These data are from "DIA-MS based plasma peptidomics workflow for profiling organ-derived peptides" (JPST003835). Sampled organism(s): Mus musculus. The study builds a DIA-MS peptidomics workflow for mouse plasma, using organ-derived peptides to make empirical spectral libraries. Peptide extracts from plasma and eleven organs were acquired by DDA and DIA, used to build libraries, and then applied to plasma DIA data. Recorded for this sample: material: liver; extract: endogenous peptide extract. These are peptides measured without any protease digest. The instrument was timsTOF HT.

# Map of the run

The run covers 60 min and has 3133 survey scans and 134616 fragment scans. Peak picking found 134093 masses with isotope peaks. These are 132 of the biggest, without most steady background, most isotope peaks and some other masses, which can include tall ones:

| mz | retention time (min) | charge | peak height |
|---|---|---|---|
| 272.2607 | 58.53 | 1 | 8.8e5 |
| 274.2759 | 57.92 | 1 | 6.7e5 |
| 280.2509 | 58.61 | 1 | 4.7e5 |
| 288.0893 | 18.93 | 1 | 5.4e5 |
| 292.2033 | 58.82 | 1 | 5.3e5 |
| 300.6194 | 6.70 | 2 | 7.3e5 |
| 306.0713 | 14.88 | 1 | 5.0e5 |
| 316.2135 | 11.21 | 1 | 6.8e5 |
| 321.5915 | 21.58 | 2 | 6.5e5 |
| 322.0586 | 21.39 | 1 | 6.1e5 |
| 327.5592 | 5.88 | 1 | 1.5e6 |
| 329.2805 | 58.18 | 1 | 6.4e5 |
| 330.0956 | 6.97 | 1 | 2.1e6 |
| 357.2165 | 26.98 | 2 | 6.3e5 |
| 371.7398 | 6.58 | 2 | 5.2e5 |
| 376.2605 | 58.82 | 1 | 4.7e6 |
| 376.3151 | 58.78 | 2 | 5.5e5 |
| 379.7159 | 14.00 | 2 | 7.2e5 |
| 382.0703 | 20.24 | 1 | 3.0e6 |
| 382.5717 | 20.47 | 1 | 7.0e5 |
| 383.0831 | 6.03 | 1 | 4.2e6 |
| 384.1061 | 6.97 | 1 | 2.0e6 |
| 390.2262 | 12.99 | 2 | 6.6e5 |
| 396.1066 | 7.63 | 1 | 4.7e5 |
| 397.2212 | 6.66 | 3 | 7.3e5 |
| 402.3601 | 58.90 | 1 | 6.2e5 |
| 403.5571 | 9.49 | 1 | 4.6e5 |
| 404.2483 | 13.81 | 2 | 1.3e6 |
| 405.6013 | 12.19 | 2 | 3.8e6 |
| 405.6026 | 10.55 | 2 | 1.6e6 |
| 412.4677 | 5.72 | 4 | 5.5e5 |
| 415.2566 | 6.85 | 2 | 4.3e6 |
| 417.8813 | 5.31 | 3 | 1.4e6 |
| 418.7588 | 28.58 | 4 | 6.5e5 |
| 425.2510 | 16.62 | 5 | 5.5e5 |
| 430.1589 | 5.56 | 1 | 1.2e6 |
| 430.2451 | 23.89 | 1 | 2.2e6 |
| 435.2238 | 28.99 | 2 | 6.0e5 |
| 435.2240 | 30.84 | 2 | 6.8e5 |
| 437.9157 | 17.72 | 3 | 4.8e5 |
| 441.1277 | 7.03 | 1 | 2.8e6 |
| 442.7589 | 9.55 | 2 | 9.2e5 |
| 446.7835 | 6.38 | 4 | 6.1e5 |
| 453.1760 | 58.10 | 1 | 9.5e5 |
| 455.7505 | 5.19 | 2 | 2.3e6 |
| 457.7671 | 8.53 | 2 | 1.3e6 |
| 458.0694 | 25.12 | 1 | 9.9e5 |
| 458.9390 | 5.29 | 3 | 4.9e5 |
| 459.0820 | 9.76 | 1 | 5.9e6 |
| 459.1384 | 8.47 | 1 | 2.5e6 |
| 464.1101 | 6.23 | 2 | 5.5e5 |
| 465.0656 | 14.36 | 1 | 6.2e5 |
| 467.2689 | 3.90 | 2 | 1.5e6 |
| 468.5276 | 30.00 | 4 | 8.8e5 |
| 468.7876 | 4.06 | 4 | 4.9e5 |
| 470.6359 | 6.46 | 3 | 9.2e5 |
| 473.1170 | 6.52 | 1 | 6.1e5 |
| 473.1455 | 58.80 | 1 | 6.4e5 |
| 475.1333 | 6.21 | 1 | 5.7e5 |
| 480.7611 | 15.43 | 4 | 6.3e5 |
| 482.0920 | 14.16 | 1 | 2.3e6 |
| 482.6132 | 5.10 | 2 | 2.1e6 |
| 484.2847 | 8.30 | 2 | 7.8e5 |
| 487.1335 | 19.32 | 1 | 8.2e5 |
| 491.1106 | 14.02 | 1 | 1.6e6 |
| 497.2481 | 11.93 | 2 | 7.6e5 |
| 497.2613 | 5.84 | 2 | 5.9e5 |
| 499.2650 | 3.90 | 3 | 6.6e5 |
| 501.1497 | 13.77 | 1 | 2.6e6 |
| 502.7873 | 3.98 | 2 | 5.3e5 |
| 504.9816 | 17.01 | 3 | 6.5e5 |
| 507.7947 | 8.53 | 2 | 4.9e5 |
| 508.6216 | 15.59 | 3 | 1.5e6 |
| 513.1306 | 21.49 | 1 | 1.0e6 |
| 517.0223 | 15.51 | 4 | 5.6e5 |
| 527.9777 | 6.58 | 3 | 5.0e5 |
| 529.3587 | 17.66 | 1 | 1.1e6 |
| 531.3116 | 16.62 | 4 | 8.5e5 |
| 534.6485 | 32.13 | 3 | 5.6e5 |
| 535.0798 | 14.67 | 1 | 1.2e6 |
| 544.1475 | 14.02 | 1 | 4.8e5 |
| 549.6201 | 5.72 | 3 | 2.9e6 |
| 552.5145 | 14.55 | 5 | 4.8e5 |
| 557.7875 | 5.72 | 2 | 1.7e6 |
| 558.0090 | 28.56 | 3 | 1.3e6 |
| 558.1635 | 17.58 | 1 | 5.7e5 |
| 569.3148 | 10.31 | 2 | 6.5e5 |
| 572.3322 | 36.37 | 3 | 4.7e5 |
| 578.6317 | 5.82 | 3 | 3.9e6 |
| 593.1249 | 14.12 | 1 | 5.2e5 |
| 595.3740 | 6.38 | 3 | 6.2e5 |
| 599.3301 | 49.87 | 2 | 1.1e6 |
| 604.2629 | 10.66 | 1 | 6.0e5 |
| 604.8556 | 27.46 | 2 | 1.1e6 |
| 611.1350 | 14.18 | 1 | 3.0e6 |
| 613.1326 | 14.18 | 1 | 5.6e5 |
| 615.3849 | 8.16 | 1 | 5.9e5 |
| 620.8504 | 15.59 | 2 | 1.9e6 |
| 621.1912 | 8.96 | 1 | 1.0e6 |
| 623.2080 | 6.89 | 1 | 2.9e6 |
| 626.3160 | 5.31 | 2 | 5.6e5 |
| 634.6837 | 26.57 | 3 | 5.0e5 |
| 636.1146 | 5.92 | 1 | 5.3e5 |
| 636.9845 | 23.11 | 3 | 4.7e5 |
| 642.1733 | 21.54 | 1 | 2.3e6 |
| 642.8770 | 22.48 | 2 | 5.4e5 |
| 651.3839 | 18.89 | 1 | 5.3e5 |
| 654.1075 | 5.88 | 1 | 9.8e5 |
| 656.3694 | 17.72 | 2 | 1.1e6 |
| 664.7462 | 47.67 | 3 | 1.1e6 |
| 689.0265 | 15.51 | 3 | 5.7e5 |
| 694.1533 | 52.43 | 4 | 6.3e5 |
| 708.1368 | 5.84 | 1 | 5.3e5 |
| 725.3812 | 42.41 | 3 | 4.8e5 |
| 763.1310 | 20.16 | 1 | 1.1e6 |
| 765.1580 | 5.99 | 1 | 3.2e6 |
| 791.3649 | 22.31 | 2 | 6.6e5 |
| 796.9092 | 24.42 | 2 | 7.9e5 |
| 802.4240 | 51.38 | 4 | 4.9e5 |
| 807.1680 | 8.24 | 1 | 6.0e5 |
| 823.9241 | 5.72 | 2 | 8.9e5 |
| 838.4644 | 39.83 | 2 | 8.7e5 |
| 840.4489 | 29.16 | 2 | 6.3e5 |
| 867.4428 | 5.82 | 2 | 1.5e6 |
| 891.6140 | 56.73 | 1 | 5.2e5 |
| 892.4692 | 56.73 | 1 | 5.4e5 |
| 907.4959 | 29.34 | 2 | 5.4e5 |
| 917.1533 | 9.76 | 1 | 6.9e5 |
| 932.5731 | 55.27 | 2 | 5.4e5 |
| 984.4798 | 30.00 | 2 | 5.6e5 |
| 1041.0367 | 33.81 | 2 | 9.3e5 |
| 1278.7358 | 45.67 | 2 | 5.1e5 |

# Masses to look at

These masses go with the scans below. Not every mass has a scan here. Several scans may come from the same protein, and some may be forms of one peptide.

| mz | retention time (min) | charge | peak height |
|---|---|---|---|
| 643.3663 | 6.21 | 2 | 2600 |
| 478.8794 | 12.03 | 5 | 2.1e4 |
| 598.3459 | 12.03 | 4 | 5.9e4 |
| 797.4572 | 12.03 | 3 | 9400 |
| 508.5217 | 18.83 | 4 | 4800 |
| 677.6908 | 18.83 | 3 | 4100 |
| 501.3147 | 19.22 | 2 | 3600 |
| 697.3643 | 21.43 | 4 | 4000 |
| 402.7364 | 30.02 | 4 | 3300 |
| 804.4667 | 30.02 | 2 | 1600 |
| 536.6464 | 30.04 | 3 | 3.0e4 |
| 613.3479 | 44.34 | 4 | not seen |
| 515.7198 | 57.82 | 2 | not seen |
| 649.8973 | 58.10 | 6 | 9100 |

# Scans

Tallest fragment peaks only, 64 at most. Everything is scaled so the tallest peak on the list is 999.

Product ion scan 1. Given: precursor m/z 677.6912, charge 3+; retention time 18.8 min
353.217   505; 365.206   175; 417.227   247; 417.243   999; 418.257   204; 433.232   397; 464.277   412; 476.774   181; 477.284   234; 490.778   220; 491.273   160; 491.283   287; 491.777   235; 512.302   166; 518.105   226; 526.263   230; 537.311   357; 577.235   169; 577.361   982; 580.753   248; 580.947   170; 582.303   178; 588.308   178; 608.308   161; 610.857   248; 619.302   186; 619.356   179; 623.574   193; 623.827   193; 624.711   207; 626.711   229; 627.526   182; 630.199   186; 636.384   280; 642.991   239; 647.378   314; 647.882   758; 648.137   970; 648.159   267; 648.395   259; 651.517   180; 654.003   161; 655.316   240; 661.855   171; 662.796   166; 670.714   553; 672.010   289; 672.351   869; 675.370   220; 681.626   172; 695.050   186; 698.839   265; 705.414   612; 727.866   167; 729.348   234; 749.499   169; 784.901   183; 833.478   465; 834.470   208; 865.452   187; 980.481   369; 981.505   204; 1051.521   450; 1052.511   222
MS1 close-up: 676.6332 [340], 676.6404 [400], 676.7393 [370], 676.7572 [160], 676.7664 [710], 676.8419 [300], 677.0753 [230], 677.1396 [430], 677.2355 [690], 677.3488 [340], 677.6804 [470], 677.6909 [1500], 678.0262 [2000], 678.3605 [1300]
Labelled peaks:
537.311,y4
636.384,y5 +V
865.452,y7 +ND
433.232,y7^2
980.481,y8 +D
1051.521,y9 +A
526.263,y9^2
727.866,y12^2 +QQF
365.206,b3 +ARH
464.277,b4 +V
577.361,b5 +L
705.414,b6 +Q
353.217,b6^2
833.478,b7 +Q
417.243,b7^2
490.778,b8^2 +F
619.356,y5-17
655.316,y11-17^2
672.010,prec-17^3
Peptide: ARHVLQQFADNDVSRFK
Certainty: 0.99
Protein: Peroxisomal multifunctional enzyme type 2 (Hsd17b4, P51660)

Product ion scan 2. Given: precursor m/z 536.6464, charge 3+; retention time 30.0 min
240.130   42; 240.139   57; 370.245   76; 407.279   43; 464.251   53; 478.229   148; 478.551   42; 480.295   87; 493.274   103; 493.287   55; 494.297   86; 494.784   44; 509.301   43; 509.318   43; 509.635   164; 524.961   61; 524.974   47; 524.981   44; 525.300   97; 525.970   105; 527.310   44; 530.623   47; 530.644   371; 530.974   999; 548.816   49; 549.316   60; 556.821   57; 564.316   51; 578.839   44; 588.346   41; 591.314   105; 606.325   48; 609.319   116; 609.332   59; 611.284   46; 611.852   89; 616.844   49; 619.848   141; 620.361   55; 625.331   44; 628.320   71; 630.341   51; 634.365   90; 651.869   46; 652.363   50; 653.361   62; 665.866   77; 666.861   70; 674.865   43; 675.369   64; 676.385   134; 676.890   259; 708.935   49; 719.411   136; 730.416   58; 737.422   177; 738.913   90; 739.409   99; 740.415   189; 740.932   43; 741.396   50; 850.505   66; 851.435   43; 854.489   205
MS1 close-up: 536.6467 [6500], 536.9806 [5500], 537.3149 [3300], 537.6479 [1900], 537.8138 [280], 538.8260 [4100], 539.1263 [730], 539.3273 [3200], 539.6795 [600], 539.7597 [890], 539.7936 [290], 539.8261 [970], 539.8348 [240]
Labelled peaks:
494.297,y4
609.319,y5 +D
737.422,y6 +K
850.505,y7 +L
619.848,y10^2 +QM[+15.9949]I
676.385,y11^2 +L
370.245,b3 +QKL
674.865,b11^2
738.913,b12^2 +K
591.314,y5-18
719.411,y6-18
240.130,b2-17
480.295,b4-18
628.320,b5-17
740.415,b6-18
741.396,b6-17
854.489,b7-17
548.816,b9-18^2
630.341,b10-18^2
665.866,b11-18^2
730.416,b12-17^2
530.644,prec-18^3
530.974,prec-17^3
478.229,int. KDYA
549.316,b9-18^2 M+1
675.369,b11^2 M+1
739.409,b12^2 M+1
Peptide: QKLQM[+15.9949]ILKDYAKL
Certainty: 0.99
Protein: Peroxisomal multifunctional enzyme type 2 (Hsd17b4, P51660)

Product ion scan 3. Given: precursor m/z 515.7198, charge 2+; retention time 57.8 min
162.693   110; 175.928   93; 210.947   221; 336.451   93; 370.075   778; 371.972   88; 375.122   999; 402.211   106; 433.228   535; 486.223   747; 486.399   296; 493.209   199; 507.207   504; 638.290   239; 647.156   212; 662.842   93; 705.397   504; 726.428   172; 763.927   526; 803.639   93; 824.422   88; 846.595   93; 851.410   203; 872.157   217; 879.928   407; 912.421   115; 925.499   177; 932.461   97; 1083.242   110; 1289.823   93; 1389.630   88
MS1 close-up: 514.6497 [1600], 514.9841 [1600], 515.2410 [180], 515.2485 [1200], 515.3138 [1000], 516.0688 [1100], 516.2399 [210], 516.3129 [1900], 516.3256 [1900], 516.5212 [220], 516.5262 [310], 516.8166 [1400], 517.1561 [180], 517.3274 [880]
Labelled peaks: none made
Peptide: not identified

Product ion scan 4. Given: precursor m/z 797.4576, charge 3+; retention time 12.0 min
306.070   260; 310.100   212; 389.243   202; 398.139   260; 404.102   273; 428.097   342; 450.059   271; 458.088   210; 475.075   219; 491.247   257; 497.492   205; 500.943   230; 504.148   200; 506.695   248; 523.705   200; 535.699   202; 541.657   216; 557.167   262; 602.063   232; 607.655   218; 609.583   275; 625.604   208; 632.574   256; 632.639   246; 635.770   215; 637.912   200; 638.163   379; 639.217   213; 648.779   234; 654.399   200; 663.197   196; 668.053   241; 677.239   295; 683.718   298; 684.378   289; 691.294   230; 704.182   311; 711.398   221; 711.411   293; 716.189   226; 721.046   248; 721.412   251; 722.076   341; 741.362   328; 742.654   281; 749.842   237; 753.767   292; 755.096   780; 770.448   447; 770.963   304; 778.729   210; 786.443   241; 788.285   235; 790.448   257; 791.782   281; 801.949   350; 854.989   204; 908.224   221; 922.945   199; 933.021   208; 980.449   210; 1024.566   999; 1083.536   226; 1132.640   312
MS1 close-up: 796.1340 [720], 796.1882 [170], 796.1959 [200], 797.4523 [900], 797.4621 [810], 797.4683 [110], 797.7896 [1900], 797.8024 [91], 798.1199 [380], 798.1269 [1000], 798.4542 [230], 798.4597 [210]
Labelled peaks:
389.243,y3 +KEL
1083.536,y9
1024.566,y17^2
654.399,b11^2
790.448,b14^2 +GSQ
854.989,b15^2 +E
933.021,b16^2 +R
791.782,prec-17^3
Peptide: KTLPQKIQELKGSQERHKEL
Certainty: 0.90
Protein: Pyrethroid hydrolase Ces2e (Ces2e, Q8BK48)

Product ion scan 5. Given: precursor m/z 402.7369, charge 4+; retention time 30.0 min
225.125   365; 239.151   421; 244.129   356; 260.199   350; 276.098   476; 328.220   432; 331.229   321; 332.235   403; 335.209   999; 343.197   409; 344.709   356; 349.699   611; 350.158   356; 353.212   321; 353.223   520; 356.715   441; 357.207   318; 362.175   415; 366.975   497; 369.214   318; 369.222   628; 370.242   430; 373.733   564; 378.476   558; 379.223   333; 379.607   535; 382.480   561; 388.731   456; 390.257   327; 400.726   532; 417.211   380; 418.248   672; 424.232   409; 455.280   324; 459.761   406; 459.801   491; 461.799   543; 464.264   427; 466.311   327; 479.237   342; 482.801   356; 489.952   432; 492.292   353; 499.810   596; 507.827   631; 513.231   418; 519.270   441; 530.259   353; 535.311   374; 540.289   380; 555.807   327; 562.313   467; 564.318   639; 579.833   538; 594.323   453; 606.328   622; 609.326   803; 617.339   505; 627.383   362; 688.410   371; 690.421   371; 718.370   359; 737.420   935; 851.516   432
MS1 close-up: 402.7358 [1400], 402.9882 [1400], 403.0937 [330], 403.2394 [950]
Same neutral mass as scan 2, in a different charge state and at about the same time. The peaks in common include scan 2's b3, y5 and y6.
Labelled peaks:
260.199,y2 +KL
331.229,y3 +A
609.326,y5 +DY
737.420,y6 +K
369.214,y6^2
555.807,y9^2 +M[+15.9949]IL
370.242,b3 +QKL
239.151,b2-18
353.223,b3-17
Peptide: QKLQM[+15.9949]ILKDYAKL
Certainty: 0.99
Protein: Peroxisomal multifunctional enzyme type 2 (Hsd17b4, P51660)

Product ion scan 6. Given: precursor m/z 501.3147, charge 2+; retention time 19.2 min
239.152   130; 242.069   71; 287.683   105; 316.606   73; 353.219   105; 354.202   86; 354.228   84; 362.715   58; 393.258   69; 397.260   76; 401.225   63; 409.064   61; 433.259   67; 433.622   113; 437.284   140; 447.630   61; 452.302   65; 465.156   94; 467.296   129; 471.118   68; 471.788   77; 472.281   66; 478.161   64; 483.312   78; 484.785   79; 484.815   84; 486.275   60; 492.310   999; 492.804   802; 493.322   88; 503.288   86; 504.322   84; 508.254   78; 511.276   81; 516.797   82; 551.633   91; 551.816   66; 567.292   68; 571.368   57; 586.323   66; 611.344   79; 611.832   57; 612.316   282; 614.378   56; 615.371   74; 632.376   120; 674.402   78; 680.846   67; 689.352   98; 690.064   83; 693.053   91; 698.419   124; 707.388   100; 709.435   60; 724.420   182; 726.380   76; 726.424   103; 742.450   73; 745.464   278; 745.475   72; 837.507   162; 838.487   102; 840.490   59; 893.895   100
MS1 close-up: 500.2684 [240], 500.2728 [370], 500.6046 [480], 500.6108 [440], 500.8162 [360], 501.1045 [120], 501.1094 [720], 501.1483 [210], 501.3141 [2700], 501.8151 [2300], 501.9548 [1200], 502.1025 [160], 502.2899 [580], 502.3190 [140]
Labelled peaks:
504.322,y4
632.376,y5 +Q
745.464,y6 +L
437.284,y7^2 +K
239.152,b2-18
353.219,b3-17
611.344,b5-18
612.316,b5-17
724.420,b6-18
362.715,b6-18^2
837.507,b7-18
838.487,b7-17
492.310,prec-18^2
492.804,prec-17^2
486.275,int. LQMI
Peptide: QKLQMILK
Certainty: 0.99
Protein: Peroxisomal multifunctional enzyme type 2 (Hsd17b4, P51660)

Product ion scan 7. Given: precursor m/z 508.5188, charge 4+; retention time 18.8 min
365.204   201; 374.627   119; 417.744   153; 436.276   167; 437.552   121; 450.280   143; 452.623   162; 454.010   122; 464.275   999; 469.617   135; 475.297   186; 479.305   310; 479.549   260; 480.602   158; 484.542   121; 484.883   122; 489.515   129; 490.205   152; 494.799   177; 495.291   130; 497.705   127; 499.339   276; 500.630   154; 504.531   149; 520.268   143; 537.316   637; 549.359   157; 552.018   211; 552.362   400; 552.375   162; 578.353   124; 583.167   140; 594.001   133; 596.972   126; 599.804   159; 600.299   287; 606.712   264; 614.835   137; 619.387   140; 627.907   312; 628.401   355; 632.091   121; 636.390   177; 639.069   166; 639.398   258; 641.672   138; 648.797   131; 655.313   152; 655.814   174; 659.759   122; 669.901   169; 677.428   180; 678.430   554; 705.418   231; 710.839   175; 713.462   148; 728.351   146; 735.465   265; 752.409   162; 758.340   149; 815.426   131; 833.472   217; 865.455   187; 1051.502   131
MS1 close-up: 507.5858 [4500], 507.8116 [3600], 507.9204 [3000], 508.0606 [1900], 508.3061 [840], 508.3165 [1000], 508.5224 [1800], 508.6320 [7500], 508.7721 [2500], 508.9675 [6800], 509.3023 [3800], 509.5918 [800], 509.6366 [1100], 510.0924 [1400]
The same neutral mass as scan 1, at another charge and at about the same time. Shared peaks include scan 1's b3, b4, b6, b7, y4, y5, y7 and y9.
Labelled peaks:
450.280,y3 +RFK
537.316,y4 +S
636.390,y5 +V
865.455,y7 +ND
1051.502,y9 +AD
599.804,y10^2 +F
365.204,b3 +ARH
464.275,b4 +V
705.418,b6 +LQ
833.472,b7 +Q
655.313,y11-17^2
436.276,a4
655.814,y11-17^2 M+1
Peptide: ARHVLQQFADNDVSRFK
Certainty: 0.99
Protein: Peroxisomal multifunctional enzyme type 2 (Hsd17b4, P51660)

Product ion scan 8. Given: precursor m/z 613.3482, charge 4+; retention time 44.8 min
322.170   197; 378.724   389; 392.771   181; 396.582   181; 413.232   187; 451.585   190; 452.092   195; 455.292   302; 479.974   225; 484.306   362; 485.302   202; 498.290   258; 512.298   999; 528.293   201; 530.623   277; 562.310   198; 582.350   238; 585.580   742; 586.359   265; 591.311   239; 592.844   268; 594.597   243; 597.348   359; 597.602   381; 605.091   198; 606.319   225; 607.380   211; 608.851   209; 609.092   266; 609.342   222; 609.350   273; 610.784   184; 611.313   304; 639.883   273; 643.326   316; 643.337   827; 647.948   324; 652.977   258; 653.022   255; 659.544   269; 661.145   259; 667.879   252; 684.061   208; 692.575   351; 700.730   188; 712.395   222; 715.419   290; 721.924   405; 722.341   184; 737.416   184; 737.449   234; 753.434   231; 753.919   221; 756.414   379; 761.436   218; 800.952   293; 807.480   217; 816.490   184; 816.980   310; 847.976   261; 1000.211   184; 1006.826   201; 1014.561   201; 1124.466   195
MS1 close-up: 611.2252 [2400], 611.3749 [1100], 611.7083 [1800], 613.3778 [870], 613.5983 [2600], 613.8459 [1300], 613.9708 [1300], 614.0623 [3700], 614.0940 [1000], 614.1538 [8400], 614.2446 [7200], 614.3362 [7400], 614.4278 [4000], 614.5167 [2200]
Labelled peaks:
737.416,y6
847.976,y14^2
512.298,b5
643.337,b6 +M
322.170,b6^2
756.414,b7 +L
800.952,b14^2
653.022,b17^3 +LKD
591.311,y5-18
667.879,y11-17^2
413.232,b8-18^2
597.348,prec-64^4
608.851,prec-18^4
609.092,prec-17^4
597.602,prec-64^4 M+1
609.342,prec-17^4 M+1
Peptide: ARGNIMLSQKLQM[+15.9949]ILKDYAKL
Certainty: 0.90
Protein: Peroxisomal multifunctional enzyme type 2 (Hsd17b4, P51660)

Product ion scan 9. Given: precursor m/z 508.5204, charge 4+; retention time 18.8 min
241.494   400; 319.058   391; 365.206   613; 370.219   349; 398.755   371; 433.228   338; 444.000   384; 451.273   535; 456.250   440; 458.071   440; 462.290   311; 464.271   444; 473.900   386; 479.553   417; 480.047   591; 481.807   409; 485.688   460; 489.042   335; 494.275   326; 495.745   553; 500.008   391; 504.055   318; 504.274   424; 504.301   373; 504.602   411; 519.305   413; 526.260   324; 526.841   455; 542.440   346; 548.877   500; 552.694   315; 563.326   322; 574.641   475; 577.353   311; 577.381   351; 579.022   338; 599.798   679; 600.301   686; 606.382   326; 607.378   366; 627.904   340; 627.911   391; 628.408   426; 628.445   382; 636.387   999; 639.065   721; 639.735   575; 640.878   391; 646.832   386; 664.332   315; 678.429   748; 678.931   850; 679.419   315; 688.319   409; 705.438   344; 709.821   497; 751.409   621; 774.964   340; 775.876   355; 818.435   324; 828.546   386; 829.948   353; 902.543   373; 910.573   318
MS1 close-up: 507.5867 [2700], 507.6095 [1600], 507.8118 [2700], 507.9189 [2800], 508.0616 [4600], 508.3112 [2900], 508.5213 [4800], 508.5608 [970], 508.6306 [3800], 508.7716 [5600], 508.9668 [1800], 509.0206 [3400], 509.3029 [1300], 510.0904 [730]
Same neutral mass as scan 1, in a different charge state and at about the same time. Recurring here: that scan's b3, b4, b5, y5, y7^2 and y9^2.
Labelled peaks:
636.387,y5
751.409,y6 +D
433.228,y7^2 +N
526.260,y9^2 +AD
599.798,y10^2 +F
365.206,b3 +ARH
464.271,b4 +V
577.353,b5 +L
519.305,y4-18
775.876,y13-17^2
600.301,y10^2 M+1
Peptide: ARHVLQQFADNDVSRFK
Certainty: 0.99
Protein: Peroxisomal multifunctional enzyme type 2 (Hsd17b4, P51660)

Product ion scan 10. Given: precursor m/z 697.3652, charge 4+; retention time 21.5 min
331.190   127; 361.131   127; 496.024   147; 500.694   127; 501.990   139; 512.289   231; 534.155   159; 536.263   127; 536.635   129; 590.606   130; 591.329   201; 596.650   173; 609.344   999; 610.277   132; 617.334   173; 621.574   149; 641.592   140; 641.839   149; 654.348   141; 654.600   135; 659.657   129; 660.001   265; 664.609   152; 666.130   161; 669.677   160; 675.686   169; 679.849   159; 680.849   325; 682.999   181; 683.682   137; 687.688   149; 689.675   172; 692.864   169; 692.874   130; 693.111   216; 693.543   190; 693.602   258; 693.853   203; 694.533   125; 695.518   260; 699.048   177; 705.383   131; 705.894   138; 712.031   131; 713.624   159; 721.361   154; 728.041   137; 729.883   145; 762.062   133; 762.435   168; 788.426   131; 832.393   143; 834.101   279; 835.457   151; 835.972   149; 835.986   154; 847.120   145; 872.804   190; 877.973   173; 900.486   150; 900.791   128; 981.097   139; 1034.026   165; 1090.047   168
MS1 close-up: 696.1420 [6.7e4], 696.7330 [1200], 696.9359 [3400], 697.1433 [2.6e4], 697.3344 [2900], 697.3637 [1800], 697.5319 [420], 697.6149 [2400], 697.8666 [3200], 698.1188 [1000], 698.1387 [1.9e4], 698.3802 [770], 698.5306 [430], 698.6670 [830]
Labelled peaks:
609.344,y5
705.383,y12^2
835.457,y14^2 +FL
834.101,y21^3
512.289,b5
660.001,b17^3
591.329,y5-18
692.864,prec-18^4
693.111,prec-17^4
Peptide: ATNPKNFNETFLKRNSDSLPHRLS
Certainty: 0.90
Protein: N-alpha-acetyltransferase 15, NatA auxiliary subunit (Naa15, Q80UM3)

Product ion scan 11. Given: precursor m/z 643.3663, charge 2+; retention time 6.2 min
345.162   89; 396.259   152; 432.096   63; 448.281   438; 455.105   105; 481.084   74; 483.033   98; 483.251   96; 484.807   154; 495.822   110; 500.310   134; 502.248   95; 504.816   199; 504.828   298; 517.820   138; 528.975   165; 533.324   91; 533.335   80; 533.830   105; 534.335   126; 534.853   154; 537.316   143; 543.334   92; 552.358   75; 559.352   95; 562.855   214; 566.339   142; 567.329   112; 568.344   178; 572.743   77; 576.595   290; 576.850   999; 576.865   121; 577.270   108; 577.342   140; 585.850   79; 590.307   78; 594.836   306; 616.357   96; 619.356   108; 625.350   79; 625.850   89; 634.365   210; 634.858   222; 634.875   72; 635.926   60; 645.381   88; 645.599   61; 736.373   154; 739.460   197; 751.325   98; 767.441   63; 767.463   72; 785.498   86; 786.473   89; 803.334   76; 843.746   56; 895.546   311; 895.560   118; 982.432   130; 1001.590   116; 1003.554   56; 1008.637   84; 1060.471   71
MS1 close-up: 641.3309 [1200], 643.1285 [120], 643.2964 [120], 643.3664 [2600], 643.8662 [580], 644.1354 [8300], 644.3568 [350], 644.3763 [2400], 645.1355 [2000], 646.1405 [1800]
Labelled peaks:
590.307,y6
1003.554,y10
566.339,y11^2 +K
594.836,y12^2 +G
396.259,b4
552.358,b5 +R
767.463,b8 +SGA
895.546,b9 +K
448.281,b9^2
1008.637,b10 +L
504.816,b10^2
533.335,b11^2 +G
576.850,b12^2 +S
502.248,y5-17
495.822,b10-18^2
568.344,b12-17^2
739.460,a8
634.365,prec-18^2
634.858,prec-17^2
Peptide: PGKLRSGAKLGSD
Certainty: 0.99
Protein: Nucleolar RNA helicase 2 (Ddx21, Q9JIK5)

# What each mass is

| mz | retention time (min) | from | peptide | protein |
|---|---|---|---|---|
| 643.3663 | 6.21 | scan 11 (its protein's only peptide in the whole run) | PGKLRSGAKLGSD | Ddx21 (rests on one peptide) |
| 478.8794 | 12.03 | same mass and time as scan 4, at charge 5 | KTLPQKIQELKGSQERHKEL | Ces2e |
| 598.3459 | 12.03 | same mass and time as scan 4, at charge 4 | KTLPQKIQELKGSQERHKEL | Ces2e |
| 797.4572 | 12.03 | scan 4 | KTLPQKIQELKGSQERHKEL | Ces2e |
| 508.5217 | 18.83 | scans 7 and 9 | ARHVLQQFADNDVSRFK | Hsd17b4 |
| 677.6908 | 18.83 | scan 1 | ARHVLQQFADNDVSRFK | Hsd17b4 |
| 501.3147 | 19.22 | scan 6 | QKLQMILK | Hsd17b4 |
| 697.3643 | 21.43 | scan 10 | ATNPKNFNETFLKRNSDSLPHRLS | Naa15 |
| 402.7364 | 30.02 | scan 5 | QKLQM[+15.9949]ILKDYAKL | Hsd17b4 |
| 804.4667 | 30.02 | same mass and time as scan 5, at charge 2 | QKLQM[+15.9949]ILKDYAKL | Hsd17b4 |
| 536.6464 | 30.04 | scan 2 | QKLQM[+15.9949]ILKDYAKL | Hsd17b4 |
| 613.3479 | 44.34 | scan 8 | ARGNIMLSQKLQM[+15.9949]ILKDYAKL | Hsd17b4 |
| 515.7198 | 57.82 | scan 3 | unknown | - |
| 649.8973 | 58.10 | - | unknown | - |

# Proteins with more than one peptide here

- Scans 1, 2, 5, 6, 7, 8 and 9: 4 peptides of Peroxisomal multifunctional enzyme type 2 (Hsd17b4, P51660). These scans cover residues 540-556 and 715-735 of its 735 residues.